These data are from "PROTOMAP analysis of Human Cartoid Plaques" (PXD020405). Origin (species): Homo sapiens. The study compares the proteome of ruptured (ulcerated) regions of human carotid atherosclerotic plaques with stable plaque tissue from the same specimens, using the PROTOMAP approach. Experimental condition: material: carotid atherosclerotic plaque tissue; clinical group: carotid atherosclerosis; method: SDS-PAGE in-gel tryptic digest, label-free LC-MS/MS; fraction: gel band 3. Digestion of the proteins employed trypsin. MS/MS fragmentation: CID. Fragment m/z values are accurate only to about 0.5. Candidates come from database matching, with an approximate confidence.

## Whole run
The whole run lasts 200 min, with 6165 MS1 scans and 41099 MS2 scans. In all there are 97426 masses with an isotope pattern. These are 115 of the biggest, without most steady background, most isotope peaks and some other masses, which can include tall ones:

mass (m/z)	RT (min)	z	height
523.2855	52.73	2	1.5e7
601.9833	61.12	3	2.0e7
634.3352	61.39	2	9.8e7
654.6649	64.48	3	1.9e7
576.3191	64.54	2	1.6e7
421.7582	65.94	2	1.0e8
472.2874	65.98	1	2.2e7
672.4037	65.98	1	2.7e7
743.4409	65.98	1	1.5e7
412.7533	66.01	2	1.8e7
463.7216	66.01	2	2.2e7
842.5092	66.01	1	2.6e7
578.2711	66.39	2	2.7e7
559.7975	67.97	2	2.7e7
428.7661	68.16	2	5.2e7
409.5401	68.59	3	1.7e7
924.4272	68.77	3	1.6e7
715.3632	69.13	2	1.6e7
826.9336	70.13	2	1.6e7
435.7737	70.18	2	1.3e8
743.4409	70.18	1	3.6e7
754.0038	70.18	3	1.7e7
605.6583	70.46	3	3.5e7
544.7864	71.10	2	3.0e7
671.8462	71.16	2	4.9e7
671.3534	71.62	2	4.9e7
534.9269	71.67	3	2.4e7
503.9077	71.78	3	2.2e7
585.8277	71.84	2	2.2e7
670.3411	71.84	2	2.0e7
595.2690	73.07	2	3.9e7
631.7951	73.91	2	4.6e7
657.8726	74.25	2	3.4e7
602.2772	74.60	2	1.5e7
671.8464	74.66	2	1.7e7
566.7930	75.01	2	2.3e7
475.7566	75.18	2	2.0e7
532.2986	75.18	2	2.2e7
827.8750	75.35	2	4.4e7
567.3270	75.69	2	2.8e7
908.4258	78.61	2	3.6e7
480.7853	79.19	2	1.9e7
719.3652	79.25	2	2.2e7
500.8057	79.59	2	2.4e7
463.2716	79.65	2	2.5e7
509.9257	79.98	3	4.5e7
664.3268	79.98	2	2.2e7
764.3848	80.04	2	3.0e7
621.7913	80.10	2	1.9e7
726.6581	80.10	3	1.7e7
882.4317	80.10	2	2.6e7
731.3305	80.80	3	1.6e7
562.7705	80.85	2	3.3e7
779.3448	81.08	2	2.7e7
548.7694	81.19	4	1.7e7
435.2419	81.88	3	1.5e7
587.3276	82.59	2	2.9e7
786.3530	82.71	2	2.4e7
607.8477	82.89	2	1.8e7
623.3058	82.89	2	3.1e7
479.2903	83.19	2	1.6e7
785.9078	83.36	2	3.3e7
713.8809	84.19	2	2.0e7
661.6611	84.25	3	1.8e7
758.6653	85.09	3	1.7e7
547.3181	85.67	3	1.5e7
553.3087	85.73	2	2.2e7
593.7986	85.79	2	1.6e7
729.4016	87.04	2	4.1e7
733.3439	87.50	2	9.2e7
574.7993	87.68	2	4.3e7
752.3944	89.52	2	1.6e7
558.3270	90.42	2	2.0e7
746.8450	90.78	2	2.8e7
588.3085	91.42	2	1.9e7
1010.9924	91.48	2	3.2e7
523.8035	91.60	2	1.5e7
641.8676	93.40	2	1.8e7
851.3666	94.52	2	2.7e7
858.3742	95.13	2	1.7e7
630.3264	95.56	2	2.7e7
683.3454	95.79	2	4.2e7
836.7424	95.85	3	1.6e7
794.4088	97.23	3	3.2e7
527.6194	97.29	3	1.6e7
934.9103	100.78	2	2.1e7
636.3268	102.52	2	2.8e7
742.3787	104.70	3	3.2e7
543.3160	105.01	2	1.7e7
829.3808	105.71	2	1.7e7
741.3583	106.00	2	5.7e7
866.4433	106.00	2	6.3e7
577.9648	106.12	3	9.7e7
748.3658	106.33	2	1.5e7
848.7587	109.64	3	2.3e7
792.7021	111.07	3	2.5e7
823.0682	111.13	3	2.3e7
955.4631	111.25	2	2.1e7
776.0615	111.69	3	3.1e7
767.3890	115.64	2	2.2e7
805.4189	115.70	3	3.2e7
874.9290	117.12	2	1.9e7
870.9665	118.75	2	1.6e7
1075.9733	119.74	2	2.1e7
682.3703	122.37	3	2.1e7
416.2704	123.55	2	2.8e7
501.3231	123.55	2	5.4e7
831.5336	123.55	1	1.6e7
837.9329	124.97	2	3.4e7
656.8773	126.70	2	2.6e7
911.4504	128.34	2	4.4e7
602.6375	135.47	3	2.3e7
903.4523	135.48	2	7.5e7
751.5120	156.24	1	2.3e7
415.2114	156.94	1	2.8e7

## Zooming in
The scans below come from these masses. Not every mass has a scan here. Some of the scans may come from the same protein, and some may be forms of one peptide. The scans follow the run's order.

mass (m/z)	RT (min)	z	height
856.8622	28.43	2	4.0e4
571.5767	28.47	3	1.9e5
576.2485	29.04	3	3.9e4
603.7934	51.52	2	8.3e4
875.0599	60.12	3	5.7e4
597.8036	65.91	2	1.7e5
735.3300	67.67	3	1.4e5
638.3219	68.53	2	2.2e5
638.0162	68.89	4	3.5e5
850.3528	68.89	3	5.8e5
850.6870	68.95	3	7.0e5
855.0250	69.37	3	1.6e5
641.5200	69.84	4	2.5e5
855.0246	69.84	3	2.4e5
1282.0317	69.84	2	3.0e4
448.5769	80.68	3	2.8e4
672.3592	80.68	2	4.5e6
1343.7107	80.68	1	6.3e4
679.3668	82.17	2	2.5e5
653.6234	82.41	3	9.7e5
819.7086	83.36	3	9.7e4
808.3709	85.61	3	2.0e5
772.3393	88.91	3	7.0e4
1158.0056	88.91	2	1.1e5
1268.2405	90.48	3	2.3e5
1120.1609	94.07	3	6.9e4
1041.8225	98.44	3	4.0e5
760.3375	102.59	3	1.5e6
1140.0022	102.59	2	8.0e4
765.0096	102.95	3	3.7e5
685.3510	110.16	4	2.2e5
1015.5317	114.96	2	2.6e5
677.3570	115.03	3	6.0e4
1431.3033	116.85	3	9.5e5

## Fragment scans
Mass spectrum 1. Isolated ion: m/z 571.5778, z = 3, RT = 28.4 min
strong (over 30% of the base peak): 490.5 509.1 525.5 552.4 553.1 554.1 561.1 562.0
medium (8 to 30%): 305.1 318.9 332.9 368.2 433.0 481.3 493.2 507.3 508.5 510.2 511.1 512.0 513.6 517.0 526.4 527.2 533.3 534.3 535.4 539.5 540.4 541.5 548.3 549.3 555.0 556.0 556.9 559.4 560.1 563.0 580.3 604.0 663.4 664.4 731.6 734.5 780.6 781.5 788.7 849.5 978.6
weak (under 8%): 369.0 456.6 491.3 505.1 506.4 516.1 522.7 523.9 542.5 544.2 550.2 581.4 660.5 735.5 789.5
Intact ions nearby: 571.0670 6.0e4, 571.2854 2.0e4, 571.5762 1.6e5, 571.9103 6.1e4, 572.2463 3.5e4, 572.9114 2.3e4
Peak annotations: y4 at 507.3; y6 at 663.4; y7 at 734.5; y8 at 849.5; y9 at 978.6; y10++ at 525.5; y14++ at 788.7; b5++ at 332.9; b7++ at 433.0; b11++ at 604.0; b12++ at 660.5; b4-H2O at 509.1; b6++ or y7++ at 368.2; y13++ or b13-H2O++ at 731.6; y7 13C at 735.5
Suggested sequence: HNC[Carbamidomethyl]DHAEDAGVIC[Carbamidomethyl]SK (0.99)
Protein: Scavenger receptor cysteine-rich type 1 protein M130 (CD163, Q86VB7)

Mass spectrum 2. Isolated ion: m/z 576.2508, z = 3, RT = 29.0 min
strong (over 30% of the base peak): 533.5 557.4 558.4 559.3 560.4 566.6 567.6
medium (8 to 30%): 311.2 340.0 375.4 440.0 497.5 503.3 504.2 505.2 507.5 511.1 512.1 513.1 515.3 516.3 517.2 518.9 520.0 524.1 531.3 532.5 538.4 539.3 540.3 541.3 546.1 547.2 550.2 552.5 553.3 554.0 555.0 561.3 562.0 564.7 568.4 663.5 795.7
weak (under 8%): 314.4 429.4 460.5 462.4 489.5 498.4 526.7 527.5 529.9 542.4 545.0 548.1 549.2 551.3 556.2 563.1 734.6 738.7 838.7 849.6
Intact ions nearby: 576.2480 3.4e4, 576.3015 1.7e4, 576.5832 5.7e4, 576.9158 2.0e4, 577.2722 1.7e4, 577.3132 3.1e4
Peak annotations: none made
Suggested sequence: unassigned

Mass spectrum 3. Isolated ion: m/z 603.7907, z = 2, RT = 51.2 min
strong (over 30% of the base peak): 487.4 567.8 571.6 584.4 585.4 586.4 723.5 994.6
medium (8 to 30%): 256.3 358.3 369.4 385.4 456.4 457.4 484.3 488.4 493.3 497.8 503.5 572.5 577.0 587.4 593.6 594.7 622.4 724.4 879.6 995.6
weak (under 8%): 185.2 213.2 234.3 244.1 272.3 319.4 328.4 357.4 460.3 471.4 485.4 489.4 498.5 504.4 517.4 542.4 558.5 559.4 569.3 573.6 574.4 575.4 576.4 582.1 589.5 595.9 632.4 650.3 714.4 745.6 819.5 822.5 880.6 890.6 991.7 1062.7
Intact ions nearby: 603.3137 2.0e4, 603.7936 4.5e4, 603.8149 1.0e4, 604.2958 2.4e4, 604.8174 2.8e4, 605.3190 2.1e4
Peak annotations: y3 at 319.4; y4 at 493.3; y5 at 622.4; y6 at 723.5; y7 at 822.5; y8 at 879.6; y9 at 994.6; y9++ at 497.8; b2 at 213.2; b3 at 328.4; b4 at 385.4; b5 at 484.3; b6 at 585.4; b7 at 714.4; a4 at 357.4; a5 at 456.4; b5 13C at 485.4; y6 13C at 724.4; y8 13C at 880.6; y9 13C at 995.6
Suggested sequence: LVDGVTEC[Propionamide]SGR (0.90)
Protein: Scavenger receptor cysteine-rich type 1 protein M130 (CD163, Q86VB7)

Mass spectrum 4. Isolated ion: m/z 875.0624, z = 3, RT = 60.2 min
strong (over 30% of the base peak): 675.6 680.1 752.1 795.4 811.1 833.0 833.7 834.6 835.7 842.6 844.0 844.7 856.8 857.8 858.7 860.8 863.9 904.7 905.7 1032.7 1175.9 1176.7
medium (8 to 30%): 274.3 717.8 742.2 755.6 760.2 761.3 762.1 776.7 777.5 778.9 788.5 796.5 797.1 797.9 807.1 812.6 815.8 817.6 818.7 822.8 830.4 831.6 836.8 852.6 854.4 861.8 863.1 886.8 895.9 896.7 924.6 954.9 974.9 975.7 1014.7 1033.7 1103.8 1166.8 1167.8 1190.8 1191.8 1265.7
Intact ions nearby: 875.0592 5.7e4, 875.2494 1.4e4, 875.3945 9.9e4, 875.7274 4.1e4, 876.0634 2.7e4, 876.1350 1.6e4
Peak annotations: y2 at 274.3; y6 at 675.6; y7 at 776.7; y8 at 833.7; y9 at 904.7; y10 at 1032.7; y11 at 1103.8; y12 at 1190.8; y14++ at 680.1; y15++ at 760.2; y19++ at 954.9; y23+++ at 818.7; b7 at 817.6; b11 at 1265.7; b13++ at 717.8; b16++ at 860.8; b18++ at 924.6; b23++ at 1175.9; y10-H2O at 1014.7; b14-H2O++ at 752.1; b23-H2O++ at 1166.8; y8 13C at 834.6; y9 13C at 905.7; y10 13C at 1033.7; y12 13C at 1191.8
Suggested sequence: GLKEQC[Carbamidomethyl]TGGC[Propionamide]C[Carbamidomethyl]PASAQAGTGQTDVR (0.65)
Protein: Tenascin-X (TNXB, P22105), if the peptide is right

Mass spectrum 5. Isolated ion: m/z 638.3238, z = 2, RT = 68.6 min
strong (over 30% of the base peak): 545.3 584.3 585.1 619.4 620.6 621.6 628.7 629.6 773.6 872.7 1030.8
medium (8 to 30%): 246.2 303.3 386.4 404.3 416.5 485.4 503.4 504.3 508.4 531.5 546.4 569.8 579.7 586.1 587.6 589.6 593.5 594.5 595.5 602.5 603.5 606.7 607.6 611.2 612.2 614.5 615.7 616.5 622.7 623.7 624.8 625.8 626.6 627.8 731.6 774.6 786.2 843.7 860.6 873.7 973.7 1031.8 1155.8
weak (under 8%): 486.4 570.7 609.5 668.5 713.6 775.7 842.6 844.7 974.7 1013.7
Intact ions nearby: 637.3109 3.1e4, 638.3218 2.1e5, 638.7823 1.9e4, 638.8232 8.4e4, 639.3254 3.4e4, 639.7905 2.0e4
Peak annotations: y3 at 416.5; y4 at 545.3; y6 at 773.6; y7 at 872.7; y8 at 973.7; y9 at 1030.8; b2 at 246.2; b4 at 404.3; b5 at 503.4; b7 at 731.6; b8 at 860.6; y9-NH3 at 1013.7; b5-H2O at 485.4; b6-H2O at 614.5; b7-H2O at 713.6; b8-H2O at 842.6; y2 or b3 at 303.3; precursor-H2O++ at 629.6; y4 13C at 546.4; y6 13C at 774.6; y7 13C at 873.7; y8 13C at 974.7; y9 13C at 1031.8
Suggested sequence: C[Propionamide]AGTVEVEIQR (0.75)
Protein: Scavenger receptor cysteine-rich type 1 protein M130 (CD163, Q86VB7), if the peptide is right

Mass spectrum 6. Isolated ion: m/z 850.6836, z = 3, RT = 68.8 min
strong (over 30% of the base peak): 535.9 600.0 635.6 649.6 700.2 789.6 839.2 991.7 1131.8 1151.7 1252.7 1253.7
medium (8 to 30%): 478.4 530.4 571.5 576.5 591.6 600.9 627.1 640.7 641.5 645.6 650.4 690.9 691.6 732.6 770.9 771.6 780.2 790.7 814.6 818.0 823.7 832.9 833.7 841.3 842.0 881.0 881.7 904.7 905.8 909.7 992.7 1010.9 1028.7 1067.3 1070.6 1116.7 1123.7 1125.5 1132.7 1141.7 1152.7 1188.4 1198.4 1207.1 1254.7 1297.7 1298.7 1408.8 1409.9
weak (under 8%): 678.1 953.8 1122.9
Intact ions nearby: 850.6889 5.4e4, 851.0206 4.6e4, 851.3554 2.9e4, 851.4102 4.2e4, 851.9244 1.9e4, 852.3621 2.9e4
Peak annotations: y4 at 530.4; y5 at 645.6; y6 at 732.6; y7 at 789.6; y8 at 904.7; y9 at 991.7; y10 at 1151.7; y10++ at 576.5; y11 at 1252.7; y11++ at 627.1; y13 at 1408.8; y21++ at 1207.1; b12++ at 700.2; b15++ at 881.7; b17++ at 953.8; b20++ at 1131.8; y20-H2O++ at 1116.7; b20-H2O++ at 1122.9; b12-H2O++ or y19-H2O+++ at 691.6; y7-H2O or b13-H2O++ at 771.6; b9-NH3 or y20++ at 1125.5; y7 13C at 790.7; y8 13C at 905.8; y9 13C at 992.7; y10 13C at 1152.7; y11 13C at 1253.7; y13 13C at 1409.9
Suggested sequence: HYC[Carbamidomethyl]NHN[Deamidated]EDAGVTC[Carbamidomethyl]SDGSDLELR (0.45) / HYC[Carbamidomethyl]N[Deamidated]HNEDAGVTC[Carbamidomethyl]SDGSDLELR (0.45)
These differ only in where the modification sits.
Protein: Scavenger receptor cysteine-rich type 1 protein M130 (CD163, Q86VB7)

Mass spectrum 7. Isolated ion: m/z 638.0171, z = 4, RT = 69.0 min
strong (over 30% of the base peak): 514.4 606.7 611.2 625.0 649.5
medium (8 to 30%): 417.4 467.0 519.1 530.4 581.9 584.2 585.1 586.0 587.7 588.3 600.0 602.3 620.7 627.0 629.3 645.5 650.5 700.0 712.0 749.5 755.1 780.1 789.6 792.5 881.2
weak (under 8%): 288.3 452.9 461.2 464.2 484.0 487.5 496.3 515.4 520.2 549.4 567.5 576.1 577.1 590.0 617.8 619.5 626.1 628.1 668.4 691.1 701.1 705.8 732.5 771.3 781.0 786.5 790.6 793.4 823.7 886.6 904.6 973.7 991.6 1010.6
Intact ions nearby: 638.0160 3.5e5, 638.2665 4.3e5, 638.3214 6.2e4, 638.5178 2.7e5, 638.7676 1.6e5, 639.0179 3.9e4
Peak annotations: y3 at 417.4; y4 at 530.4; y5 at 645.5; y6 at 732.5; y7 at 789.6; y8 at 904.6; y9 at 991.6; y11++ at 627.0; b3 at 461.2; b10++ at 600.0; b11++ at 649.5; b12++ at 700.0; b13++ at 780.1; b15++ at 881.2; b15+++ at 587.7; b16+++ at 606.7; b18++ at 1010.6; b21+++ at 792.5; y8-H2O at 886.6; y7 13C at 790.6
Suggested sequence: HYC[Carbamidomethyl]NHNEDAGVTC[Carbamidomethyl]SDGSDLELR (0.99)
Protein: Scavenger receptor cysteine-rich type 1 protein M130 (CD163, Q86VB7)

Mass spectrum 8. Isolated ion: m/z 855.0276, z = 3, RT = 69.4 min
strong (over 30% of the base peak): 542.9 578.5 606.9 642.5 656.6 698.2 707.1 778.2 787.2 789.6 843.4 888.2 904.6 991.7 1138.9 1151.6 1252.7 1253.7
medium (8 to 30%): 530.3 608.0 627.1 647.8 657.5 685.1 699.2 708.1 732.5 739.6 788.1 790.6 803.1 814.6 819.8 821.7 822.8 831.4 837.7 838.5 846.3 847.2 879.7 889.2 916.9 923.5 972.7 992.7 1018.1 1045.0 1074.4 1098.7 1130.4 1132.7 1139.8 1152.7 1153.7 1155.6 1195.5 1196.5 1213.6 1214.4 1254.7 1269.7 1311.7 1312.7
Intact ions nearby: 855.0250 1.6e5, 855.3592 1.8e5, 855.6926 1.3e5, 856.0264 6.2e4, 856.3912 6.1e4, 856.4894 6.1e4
Against scan 7, this peptide measures about 14.02 Da heavier. Shared peaks include scan 7's y4, y6, y7, y8, y9 and y11++. Shifted by that mass, divided by the ion's charge: scan 7's b10++ to 606.9, b11++ to 656.6, b12++ to 707.1, b13++ to 787.2, b15++ to 888.2.
Peak annotations: y4 at 530.3; y6 at 732.5; y7 at 789.6; y8 at 904.6; y9 at 991.7; y10 at 1151.6; y11 at 1252.7; y11++ at 627.1; y19++ at 1045.0; y21++ at 1213.6; b8++ at 542.9; b9 at 1155.6; b9++ at 578.5; b10++ at 606.9; b11 at 1311.7; b11++ at 656.6; b12++ at 707.1; b13++ at 787.2; b15++ at 888.2; b19++ at 1074.4; b20++ at 1138.9; y7 13C at 790.6; y9 13C at 992.7; y10 13C at 1152.7
Suggested sequence: HYC[Propionamide]NHNEDAGVTC[Carbamidomethyl]SDGSDLELR (0.70)
Protein: Scavenger receptor cysteine-rich type 1 protein M130 (CD163, Q86VB7), if the peptide is right

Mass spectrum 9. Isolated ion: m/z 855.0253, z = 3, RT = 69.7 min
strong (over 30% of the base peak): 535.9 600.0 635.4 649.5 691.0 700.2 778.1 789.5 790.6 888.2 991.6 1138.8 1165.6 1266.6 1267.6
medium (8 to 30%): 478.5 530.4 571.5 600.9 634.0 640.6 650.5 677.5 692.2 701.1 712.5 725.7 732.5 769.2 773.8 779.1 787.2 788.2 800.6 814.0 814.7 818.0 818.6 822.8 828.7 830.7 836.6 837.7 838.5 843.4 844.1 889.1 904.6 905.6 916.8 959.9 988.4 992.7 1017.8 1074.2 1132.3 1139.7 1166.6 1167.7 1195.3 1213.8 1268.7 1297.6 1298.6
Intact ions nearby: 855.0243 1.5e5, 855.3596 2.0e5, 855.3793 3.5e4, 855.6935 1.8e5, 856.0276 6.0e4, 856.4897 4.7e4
Against scan 7, this peptide measures about 14.01 Da heavier. Shared peaks include scan 7's b10++, b11++, b12++, y4, y6, y7, y8 and y9. Moved by the same mass, divided by the ion's charge: scan 7's b13++ to 787.2, b15++ to 888.2, y11++ to 634.0.
Peak annotations: y4 at 530.4; y6 at 732.5; y7 at 789.5; y8 at 904.6; y9 at 991.6; y10 at 1165.6; y11 at 1266.6; y11++ at 634.0; y20++ at 1132.3; y21++ at 1213.8; b7++ at 478.5; b8++ at 535.9; b9++ at 571.5; b10++ at 600.0; b11 at 1297.6; b11++ at 649.5; b12++ at 700.2; b13++ at 787.2; b14++ at 830.7; b15++ at 888.2; b16++ at 916.8; b17++ at 959.9; b19++ at 1074.2; b20++ at 1138.8; b21++ at 1195.3; b12-H2O++ at 691.0; b13-H2O++ at 778.1; b11-H2O++ or b17+++ at 640.6; y8 13C at 905.6; y9 13C at 992.7; y10 13C at 1166.6; y11 13C at 1267.6; b11 13C at 1298.6
Suggested sequence: HYC[Carbamidomethyl]NHNEDAGVTC[Propionamide]SDGSDLELR (0.90)
Protein: Scavenger receptor cysteine-rich type 1 protein M130 (CD163, Q86VB7)

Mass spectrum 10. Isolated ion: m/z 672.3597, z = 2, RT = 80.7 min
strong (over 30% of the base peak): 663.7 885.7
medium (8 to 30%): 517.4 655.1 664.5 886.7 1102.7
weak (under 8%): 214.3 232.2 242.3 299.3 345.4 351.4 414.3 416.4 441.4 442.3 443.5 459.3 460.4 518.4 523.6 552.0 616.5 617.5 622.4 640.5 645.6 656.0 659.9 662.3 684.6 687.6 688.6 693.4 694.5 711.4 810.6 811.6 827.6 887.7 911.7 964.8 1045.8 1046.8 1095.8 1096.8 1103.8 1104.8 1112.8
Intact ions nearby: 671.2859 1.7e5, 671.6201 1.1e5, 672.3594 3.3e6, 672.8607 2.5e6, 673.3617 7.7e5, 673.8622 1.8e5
Peak annotations: y2 at 232.2; y4 at 416.4; y5 at 517.4; y6 at 616.5; y7 at 687.6; y9 at 885.7; y10 at 1045.8; y11 at 1102.7; b3 at 299.3; b4 at 459.3; b4-H2O at 441.4; b4-NH3 at 442.3; b8-NH3 at 810.6; b11-NH3 at 1095.8; precursor-H2O++ at 663.7; b4 13C at 460.4; y5 13C at 518.4; y6 13C at 617.5; y7 13C at 688.6; b8-NH3 13C at 811.6; y9 13C at 886.7; y10 13C at 1046.8; b11-NH3 13C at 1096.8; y11 13C at 1103.8
Suggested sequence: QLGC[Carbamidomethyl]PTAVTAIGR (0.99)
Protein: Scavenger receptor cysteine-rich type 1 protein M130 (CD163, Q86VB7)

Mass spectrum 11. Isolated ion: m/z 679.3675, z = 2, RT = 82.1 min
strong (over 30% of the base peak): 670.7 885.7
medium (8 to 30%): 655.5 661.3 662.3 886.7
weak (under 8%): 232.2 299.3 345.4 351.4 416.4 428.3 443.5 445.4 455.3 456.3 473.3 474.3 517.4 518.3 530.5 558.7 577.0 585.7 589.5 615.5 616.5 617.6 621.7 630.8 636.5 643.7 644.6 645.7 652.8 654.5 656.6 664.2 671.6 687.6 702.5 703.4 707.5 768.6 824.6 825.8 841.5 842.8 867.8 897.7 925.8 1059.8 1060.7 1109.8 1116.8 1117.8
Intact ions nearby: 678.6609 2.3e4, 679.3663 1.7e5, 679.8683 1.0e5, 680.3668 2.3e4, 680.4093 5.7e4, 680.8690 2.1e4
Against scan 10, this peptide measures about 14.02 Da heavier. Recurring here: scan 10's y5, y6, y7 and y9. Moved by the same mass: scan 10's b4 to 473.3, y11 to 1116.8.
Peak annotations: y5 at 517.4; y6 at 616.5; y7 at 687.6; y9 at 885.7; y9++ at 443.5; y11 at 1116.8; b4 at 473.3; b4-H2O at 455.3; b4-NH3 at 456.3; b8-NH3 at 824.6; precursor-H2O++ at 670.7; b4 13C at 474.3; y5 13C at 518.3; y6 13C at 617.6; b8-NH3 13C at 825.8; y9 13C at 886.7; y11 13C at 1117.8
Suggested sequence: QLGC[Propionamide]PTAVTAIGR (0.90)
Protein: Scavenger receptor cysteine-rich type 1 protein M130 (CD163, Q86VB7)

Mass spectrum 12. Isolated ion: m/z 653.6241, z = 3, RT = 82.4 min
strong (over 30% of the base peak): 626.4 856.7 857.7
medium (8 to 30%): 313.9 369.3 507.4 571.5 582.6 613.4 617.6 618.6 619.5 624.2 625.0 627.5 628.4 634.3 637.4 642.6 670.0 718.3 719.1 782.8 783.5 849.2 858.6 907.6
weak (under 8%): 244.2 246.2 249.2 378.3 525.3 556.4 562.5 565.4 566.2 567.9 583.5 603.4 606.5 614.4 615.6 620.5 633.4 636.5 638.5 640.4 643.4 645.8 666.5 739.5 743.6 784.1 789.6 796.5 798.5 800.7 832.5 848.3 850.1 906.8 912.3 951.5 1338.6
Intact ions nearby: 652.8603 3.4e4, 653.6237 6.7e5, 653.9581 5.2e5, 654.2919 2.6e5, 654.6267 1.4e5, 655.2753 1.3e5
Peak annotations: y2 at 246.2; y5 at 603.4; y9++ at 582.6; y10++ at 617.6; y12++ at 718.3; y13++ at 782.8; b2 at 249.2; b4 at 525.3; b7 at 796.5; b3-H2O at 378.3; b11-H2O at 1338.6; b11-H2O++ at 670.0; a5 at 626.4
Suggested sequence: FTFEEAAKE[Methyl]C[Carbamidomethyl]ENQDAR (0.50) / FTFEEAAKEC[Carbamidomethyl]E[Methyl]NQDAR (0.20) / FTFEEAAK[Methyl]EC[Carbamidomethyl]ENQDAR (0.15)
These differ only in where the modification sits.
Protein: Versican core protein (VCAN, P13611)

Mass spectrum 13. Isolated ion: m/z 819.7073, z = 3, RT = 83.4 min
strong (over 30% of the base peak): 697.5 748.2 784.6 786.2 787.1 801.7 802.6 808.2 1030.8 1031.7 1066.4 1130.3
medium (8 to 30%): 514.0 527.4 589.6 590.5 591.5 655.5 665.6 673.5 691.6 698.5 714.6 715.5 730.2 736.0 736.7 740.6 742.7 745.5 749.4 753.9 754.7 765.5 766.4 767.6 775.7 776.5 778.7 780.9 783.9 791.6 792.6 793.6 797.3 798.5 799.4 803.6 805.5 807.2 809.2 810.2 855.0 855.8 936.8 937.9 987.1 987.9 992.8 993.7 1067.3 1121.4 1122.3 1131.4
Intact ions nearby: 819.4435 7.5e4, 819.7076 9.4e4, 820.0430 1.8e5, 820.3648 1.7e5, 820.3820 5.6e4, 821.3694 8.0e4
Peak annotations: y5 at 590.5; y11++ at 665.6; y12++ at 730.2; y14++ at 855.0; y16++ at 987.1; y17++ at 1030.8; y18++ at 1066.4; y19++ at 1130.3; y20+++ at 786.2
Suggested sequence: TPQASTYSYETSDLC[Carbamidomethyl]YTAE[Methyl]KK (0.60) / TPQASTYSYETSDLC[Carbamidomethyl]YTAEK[Methyl]K (0.20)
These differ only in where the modification sits.
Protein: Microtubule-associated protein 1B (MAP1B, P46821), if the peptide is right

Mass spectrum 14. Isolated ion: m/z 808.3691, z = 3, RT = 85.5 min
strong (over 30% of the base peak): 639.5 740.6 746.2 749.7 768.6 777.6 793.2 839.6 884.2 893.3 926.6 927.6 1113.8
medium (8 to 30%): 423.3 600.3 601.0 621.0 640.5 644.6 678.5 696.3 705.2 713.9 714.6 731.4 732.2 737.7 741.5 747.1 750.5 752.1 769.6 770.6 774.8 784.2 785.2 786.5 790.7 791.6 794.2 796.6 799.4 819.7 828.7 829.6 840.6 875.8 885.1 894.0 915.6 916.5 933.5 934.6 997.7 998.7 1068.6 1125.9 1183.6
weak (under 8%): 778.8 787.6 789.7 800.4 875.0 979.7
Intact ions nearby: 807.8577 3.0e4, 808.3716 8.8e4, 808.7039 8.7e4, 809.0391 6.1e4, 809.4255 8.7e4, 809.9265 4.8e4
Peak annotations: none made
Suggested sequence: no confident match

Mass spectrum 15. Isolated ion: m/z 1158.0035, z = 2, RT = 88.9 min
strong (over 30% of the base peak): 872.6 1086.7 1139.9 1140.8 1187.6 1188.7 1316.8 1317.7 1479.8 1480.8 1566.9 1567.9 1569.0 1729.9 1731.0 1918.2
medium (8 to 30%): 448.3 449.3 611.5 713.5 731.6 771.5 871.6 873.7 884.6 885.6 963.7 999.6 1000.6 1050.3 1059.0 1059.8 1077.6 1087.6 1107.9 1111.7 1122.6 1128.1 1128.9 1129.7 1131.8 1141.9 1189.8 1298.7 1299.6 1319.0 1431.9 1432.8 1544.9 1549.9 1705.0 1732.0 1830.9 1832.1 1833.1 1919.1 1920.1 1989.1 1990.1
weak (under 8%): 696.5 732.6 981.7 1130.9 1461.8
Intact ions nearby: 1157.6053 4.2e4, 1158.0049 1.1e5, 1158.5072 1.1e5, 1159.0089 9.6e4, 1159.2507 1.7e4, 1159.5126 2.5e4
Peak annotations: y5 at 611.5; y6 at 771.5; y7 at 884.6; y9 at 1086.7; y10 at 1187.6; y11 at 1316.8; y12 at 1479.8; y13 at 1566.9; y14 at 1729.9; y15 at 1830.9; y16 at 1918.2; y17 at 1989.1; y18++ at 1059.0; y19++ at 1107.9; b14 at 1544.9; b15 at 1705.0; y12-H2O at 1461.8; y13-NH3 at 1549.9; y18-H2O++ at 1050.3; b10-NH3 at 1111.7; y12-H2O++ or b7-H2O at 731.6; y8 or b9 at 999.6; b12-H2O or y11-H2O at 1298.7; y7 13C at 885.6; y9 13C at 1087.6; y10 13C at 1188.7; y11 13C at 1317.7; y13 13C at 1567.9; y14 13C at 1731.0; y15 13C at 1832.1; y16 13C at 1919.1; y17 13C at 1990.1
Suggested sequence: TPQASTYSYETSDLC[Carbamidomethyl]YTAEK (0.99)
Protein: Microtubule-associated protein 1B (MAP1B, P46821)

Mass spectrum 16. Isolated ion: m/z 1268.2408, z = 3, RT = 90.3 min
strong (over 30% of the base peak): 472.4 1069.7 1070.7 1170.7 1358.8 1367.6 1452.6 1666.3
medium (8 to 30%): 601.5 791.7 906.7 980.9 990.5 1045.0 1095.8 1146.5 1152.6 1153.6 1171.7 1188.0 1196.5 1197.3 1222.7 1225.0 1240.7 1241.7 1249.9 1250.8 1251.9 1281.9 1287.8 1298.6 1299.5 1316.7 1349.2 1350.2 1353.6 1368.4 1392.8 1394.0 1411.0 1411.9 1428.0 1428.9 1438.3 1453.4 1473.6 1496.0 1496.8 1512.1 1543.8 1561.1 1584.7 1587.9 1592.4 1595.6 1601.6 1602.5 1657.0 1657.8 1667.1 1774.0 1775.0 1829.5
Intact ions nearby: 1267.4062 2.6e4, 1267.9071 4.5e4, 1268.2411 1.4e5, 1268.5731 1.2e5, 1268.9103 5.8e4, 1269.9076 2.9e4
Peak annotations: y4 at 472.4; y5 at 601.5; y9 at 1069.7; y10 at 1170.7; y12 at 1428.9; y20++ at 1146.5; y26++ at 1452.6; y28++ at 1561.1; b12 at 1240.7; b26++ at 1367.6; b31++ at 1666.3; b12-H2O at 1222.7; b14-H2O at 1392.8; b26-H2O++ at 1358.8; b14 or y12-H2O at 1411.0; y9 13C at 1070.7; y10 13C at 1171.7; b12 13C at 1241.7
Suggested sequence: EVTKGPAESPDEGITTTEGEGEC[Carbamidomethyl]EQ[Deamidated]TPEELEPVEK (0.35) / EVTKGPAESPDEGITTTEGEGEC[Carbamidomethyl]EQTPEELEPVEK as its M+1 isotope (0.30)
The extra dalton could be deamidation or an isotope peak.
Protein: Microtubule-associated protein 1B (MAP1B, P46821), if the peptide is right

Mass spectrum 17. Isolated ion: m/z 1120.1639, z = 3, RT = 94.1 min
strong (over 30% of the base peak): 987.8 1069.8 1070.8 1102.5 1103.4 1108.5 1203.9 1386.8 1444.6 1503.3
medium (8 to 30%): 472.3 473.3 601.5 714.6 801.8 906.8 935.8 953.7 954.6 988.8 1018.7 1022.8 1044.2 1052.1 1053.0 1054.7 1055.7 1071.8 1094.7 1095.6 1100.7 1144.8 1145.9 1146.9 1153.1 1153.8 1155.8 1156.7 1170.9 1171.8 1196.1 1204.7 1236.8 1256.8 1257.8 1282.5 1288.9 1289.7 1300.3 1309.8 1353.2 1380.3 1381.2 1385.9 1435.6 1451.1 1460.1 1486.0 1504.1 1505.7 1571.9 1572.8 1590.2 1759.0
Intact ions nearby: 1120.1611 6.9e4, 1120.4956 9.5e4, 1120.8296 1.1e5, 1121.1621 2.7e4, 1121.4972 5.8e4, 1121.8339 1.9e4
Peak annotations: y5 at 601.5; y6 at 714.6; y9 at 1069.8; y10 at 1170.9; y13++ at 801.8; y17++ at 987.8; y18++ at 1052.1; y19++ at 1102.5; y20++ at 1153.1; y21++ at 1203.9; y23++ at 1288.9; y24++ at 1353.2; b10 at 953.7; b11 at 1054.7; b12 at 1155.8; b13 at 1256.8; b14 at 1385.9; b16 at 1571.9; b22++ at 1145.9; y9 13C at 1070.8; b12 13C at 1156.7; b16 13C at 1572.8
Suggested sequence: GPAESPDEGITTTEGEGEC[Propionamide]EQTPEELEPVEK (0.35)
Protein: Microtubule-associated protein 1B (MAP1B, P46821), if the peptide is right

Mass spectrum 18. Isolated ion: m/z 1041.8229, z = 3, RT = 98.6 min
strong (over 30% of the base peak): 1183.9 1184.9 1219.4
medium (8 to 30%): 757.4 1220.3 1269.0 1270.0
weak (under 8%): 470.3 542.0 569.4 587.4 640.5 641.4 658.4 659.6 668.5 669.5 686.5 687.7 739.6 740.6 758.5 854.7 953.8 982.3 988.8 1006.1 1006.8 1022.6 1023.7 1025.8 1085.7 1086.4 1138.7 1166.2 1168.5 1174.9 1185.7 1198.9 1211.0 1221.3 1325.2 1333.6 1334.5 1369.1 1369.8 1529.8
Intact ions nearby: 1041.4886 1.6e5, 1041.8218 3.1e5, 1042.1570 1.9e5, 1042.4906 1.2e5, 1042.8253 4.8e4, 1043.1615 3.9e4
Peak annotations: y19++ at 1085.7; y21++ at 1183.9; y22++ at 1219.4; y23++ at 1269.0; y24++ at 1333.6; y25++ at 1369.1; b7 at 686.5; b8 at 757.4; b7-H2O at 668.5; a7 at 658.4; b7-H2O 13C at 669.5; b7 13C at 687.7; b8 13C at 758.5
Suggested sequence: VSAEAEVAPVSPEVTQEVVEEHC[Carbamidomethyl]ASPEDK as its M+1 isotope (0.55) / VSAEAEVAPVSPEVTQ[Deamidated]EVVEEHC[Carbamidomethyl]ASPEDK (0.20)
The extra dalton could be deamidation or an isotope peak.
Protein: Microtubule-associated protein 1B (MAP1B, P46821), if the peptide is right

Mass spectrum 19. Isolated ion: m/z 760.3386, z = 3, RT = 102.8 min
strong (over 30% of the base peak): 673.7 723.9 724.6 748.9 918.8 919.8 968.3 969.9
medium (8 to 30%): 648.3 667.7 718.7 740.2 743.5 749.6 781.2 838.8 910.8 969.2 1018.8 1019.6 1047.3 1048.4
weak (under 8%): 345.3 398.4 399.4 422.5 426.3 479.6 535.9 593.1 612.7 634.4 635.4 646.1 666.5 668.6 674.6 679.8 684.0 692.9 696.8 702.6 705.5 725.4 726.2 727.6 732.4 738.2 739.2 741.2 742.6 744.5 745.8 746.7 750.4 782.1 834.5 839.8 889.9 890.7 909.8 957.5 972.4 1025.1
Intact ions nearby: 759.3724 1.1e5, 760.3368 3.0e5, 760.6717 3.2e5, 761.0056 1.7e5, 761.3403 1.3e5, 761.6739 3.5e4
Peak annotations: y5 at 634.4; y6 at 705.5; y8 at 957.5; y9++ at 535.9; y11++ at 666.5; y13++ at 781.2; y14++ at 838.8; y15++ at 918.8; y16++ at 968.3; y17++ at 1018.8; y18++ at 1047.3; b3 at 345.3
Suggested sequence: WGTVC[Carbamidomethyl]DDNFNIDHASVIC[Carbamidomethyl]R (0.99)
Protein: Scavenger receptor cysteine-rich type 1 protein M130 (CD163, Q86VB7)

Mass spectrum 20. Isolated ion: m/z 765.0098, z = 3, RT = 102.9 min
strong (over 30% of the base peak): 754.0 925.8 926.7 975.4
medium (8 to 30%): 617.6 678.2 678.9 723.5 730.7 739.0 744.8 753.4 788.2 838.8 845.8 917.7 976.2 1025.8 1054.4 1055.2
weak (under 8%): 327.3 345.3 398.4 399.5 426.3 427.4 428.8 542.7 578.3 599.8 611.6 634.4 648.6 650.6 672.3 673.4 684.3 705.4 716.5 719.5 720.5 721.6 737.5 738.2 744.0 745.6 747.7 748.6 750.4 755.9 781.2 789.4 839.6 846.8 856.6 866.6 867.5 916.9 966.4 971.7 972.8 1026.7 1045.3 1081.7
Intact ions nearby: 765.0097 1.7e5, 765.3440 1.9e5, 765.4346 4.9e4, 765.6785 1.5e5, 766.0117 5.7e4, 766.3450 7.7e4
Compared with scan 19, the neutral mass is about 14.01 Da heavier. Shifted by that mass, divided by the ion's charge: that scan's y9++ to 542.7, y14++ to 845.8, y15++ to 925.8, y16++ to 975.4, y17++ to 1025.8.
Peak annotations: y7 at 856.6; y9++ at 542.7; y12++ at 730.7; y14++ at 845.8; y15++ at 925.8; y15+++ at 617.6; y16++ at 975.4; y17++ at 1025.8; y18++ at 1054.4; y13++ or b13++ at 788.2
Suggested sequence: WGTVC[Carbamidomethyl]DDNFNIDHASVIC[Carbamidomethyl]R[Methyl] (0.75) / WGTVC[Carbamidomethyl]DDNFNID[Methyl]HASVIC[Carbamidomethyl]R (0.10)
These differ only in where the modification sits.
Protein: Scavenger receptor cysteine-rich type 1 protein M130 (CD163, Q86VB7)

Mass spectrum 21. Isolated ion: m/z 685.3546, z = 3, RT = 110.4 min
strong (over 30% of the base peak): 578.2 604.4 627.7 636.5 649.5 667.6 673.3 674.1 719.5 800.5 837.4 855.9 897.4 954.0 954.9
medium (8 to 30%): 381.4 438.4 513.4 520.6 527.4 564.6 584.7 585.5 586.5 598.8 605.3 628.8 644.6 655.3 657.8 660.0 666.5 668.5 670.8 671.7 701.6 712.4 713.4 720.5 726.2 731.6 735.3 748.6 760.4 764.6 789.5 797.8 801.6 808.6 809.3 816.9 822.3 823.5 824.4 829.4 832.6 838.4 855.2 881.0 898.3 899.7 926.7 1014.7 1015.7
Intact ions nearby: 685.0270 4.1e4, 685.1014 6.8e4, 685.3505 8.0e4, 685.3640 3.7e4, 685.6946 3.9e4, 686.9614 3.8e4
Peak annotations: y3 at 381.4; y4 at 438.4; y5 at 585.5; y6 at 713.4; y7 at 800.5; y10++ at 564.6; b5 at 513.4; b11++ at 578.2; b12++ at 627.7; b14++ at 735.3; b16++ at 837.4; b17++ at 881.0; y7 13C at 801.6
Suggested sequence: KLGDVSPTQ[Deamidated]IDVSQFGSFK (0.75)
Protein: Microtubule-associated protein 1B (MAP1B, P46821), if the peptide is right

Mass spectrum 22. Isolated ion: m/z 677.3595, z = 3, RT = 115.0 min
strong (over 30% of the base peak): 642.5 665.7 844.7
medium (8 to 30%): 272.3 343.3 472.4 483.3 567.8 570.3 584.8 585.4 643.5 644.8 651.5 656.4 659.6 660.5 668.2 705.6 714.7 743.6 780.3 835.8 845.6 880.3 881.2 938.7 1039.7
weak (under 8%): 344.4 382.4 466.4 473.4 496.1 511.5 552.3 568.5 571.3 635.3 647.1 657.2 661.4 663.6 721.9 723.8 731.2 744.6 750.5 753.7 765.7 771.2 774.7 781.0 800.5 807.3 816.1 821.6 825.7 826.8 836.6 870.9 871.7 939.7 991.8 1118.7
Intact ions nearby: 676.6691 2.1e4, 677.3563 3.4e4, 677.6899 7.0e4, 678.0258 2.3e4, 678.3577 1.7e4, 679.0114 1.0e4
Peak annotations: y2 at 272.3; y3 at 343.3; y4 at 472.4; y5 at 585.4; y6 at 642.5; y7 at 743.6; y12++ at 647.1; y14++ at 731.2; y15++ at 774.7; b4 at 382.4; b5 at 483.3; b6 at 570.3; b11 at 1039.7; b13++ at 644.8; b16++ at 780.3; b17++ at 844.7; b18++ at 880.3; y16-H2O++ at 816.1; b5-NH3 at 466.4; b6-H2O at 552.3; b11-H2O++ at 511.5; b12-H2O++ at 584.8; b15-H2O++ at 714.7; b17-H2O++ at 835.8; b10 or y18++ at 938.7; y4 13C at 473.4; b6 13C at 571.3; y6 13C at 643.5; y7 13C at 744.6
Suggested sequence: GPNLTSPASITFTTGLEAPR (0.99)
Protein: Tenascin-X (TNXB, P22105)

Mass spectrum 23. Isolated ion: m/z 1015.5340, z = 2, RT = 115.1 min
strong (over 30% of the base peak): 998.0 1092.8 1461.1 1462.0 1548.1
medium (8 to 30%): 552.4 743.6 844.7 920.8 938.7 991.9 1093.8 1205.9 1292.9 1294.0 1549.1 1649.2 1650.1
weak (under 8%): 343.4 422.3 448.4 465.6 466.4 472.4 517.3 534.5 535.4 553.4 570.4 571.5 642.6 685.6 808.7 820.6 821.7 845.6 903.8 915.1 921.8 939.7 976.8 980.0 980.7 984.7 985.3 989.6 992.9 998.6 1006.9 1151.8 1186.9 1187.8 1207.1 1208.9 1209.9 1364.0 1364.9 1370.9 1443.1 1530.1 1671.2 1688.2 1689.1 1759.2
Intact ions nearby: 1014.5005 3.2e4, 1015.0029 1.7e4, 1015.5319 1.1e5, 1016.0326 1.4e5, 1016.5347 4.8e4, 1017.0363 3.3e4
The same neutral mass as scan 22, in a different charge state and at about the same time. Recurring here: scan 22's b6, y3, y4, y6 and y7.
Peak annotations: y3 at 343.4; y4 at 472.4; y6 at 642.6; y7 at 743.6; y8 at 844.7; y9 at 991.9; y10 at 1092.8; y11 at 1205.9; y12 at 1292.9; y13 at 1364.0; y14 at 1461.1; y15 at 1548.1; y16 at 1649.2; b6 at 570.4; b10 at 938.7; b12 at 1186.9; b17 at 1688.2; b18 at 1759.2; y14-H2O at 1443.1; y15-H2O at 1530.1; b5-NH3 at 466.4; b6-H2O at 552.4; b9-NH3 at 808.7; b10-H2O at 920.8; b14-H2O at 1370.9; b17-NH3 at 1671.2; precursor-H2O++ at 1006.9; y8 13C at 845.6; b10-H2O 13C at 921.8; b10 13C at 939.7; y9 13C at 992.9; y10 13C at 1093.8; y11 13C at 1207.1; y12 13C at 1294.0; y13 13C at 1364.9; y14 13C at 1462.0; y15 13C at 1549.1; y16 13C at 1650.1; b17 13C at 1689.1
Suggested sequence: GPNLTSPASITFTTGLEAPR (0.99)
Protein: Tenascin-X (TNXB, P22105)

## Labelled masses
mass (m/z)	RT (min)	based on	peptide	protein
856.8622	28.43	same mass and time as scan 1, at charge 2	HNC[Carbamidomethyl]DHAEDAGVIC[Carbamidomethyl]SK	CD163
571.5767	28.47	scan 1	HNC[Carbamidomethyl]DHAEDAGVIC[Carbamidomethyl]SK	CD163
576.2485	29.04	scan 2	not assigned	-
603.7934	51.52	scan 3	LVDGVTEC[Propionamide]SGR	CD163
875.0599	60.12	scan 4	GLKEQC[Carbamidomethyl]TGGC[Propionamide]C[Carbamidomethyl]PASAQAGTGQTDVR (uncertain)	TNXB, if the peptide is right
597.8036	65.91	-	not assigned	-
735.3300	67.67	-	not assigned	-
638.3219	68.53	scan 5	C[Propionamide]AGTVEVEIQR (uncertain)	CD163, if the peptide is right
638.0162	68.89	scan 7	HYC[Carbamidomethyl]NHNEDAGVTC[Carbamidomethyl]SDGSDLELR	CD163
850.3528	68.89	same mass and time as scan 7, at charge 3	HYC[Carbamidomethyl]NHNEDAGVTC[Carbamidomethyl]SDGSDLELR	CD163
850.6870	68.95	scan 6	HYC[Carbamidomethyl]NHN[Deamidated]EDAGVTC[Carbamidomethyl]SDGSDLELR (site uncertain)	CD163
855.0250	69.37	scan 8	HYC[Propionamide]NHNEDAGVTC[Carbamidomethyl]SDGSDLELR (uncertain)	CD163, if the peptide is right
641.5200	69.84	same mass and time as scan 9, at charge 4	HYC[Carbamidomethyl]NHNEDAGVTC[Propionamide]SDGSDLELR	CD163
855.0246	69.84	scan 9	HYC[Carbamidomethyl]NHNEDAGVTC[Propionamide]SDGSDLELR	CD163
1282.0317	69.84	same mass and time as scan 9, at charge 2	HYC[Carbamidomethyl]NHNEDAGVTC[Propionamide]SDGSDLELR	CD163
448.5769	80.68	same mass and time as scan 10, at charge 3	QLGC[Carbamidomethyl]PTAVTAIGR	CD163
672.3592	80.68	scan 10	QLGC[Carbamidomethyl]PTAVTAIGR	CD163
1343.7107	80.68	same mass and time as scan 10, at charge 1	QLGC[Carbamidomethyl]PTAVTAIGR	CD163
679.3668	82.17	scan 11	QLGC[Propionamide]PTAVTAIGR	CD163
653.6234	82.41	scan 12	FTFEEAAKE[Methyl]C[Carbamidomethyl]ENQDAR (site uncertain)	VCAN
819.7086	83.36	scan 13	TPQASTYSYETSDLC[Carbamidomethyl]YTAE[Methyl]KK (uncertain)	MAP1B, if the peptide is right
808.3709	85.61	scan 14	not assigned	-
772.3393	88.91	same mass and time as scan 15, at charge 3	TPQASTYSYETSDLC[Carbamidomethyl]YTAEK	MAP1B
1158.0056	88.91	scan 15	TPQASTYSYETSDLC[Carbamidomethyl]YTAEK	MAP1B
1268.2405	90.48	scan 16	EVTKGPAESPDEGITTTEGEGEC[Carbamidomethyl]EQ[Deamidated]TPEELEPVEK (only a guess)	MAP1B, if the peptide is right
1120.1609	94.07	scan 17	GPAESPDEGITTTEGEGEC[Propionamide]EQTPEELEPVEK (only a guess)	MAP1B, if the peptide is right
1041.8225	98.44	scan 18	VSAEAEVAPVSPEVTQEVVEEHC[Carbamidomethyl]ASPEDK as its M+1 isotope (uncertain)	MAP1B, if the peptide is right
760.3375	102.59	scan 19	WGTVC[Carbamidomethyl]DDNFNIDHASVIC[Carbamidomethyl]R	CD163
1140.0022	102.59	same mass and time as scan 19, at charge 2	WGTVC[Carbamidomethyl]DDNFNIDHASVIC[Carbamidomethyl]R	CD163
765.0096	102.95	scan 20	WGTVC[Carbamidomethyl]DDNFNIDHASVIC[Carbamidomethyl]R[Methyl] (site uncertain)	CD163
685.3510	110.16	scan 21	KLGDVSPTQ[Deamidated]IDVSQFGSFK (uncertain)	MAP1B, if the peptide is right
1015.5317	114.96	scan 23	GPNLTSPASITFTTGLEAPR	TNXB
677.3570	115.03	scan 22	GPNLTSPASITFTTGLEAPR	TNXB
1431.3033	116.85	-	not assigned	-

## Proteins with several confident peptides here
- Scans 1, 3, 6, 7, 9, 10, 11, 19 and 20: 5 peptides of Scavenger receptor cysteine-rich type 1 protein M130 (CD163, Q86VB7). These scans cover residues 180-198, 246-260, 268-278, 306-318 and 353-374 of its 1156 residues. Scans 5 and 8 may belong here too.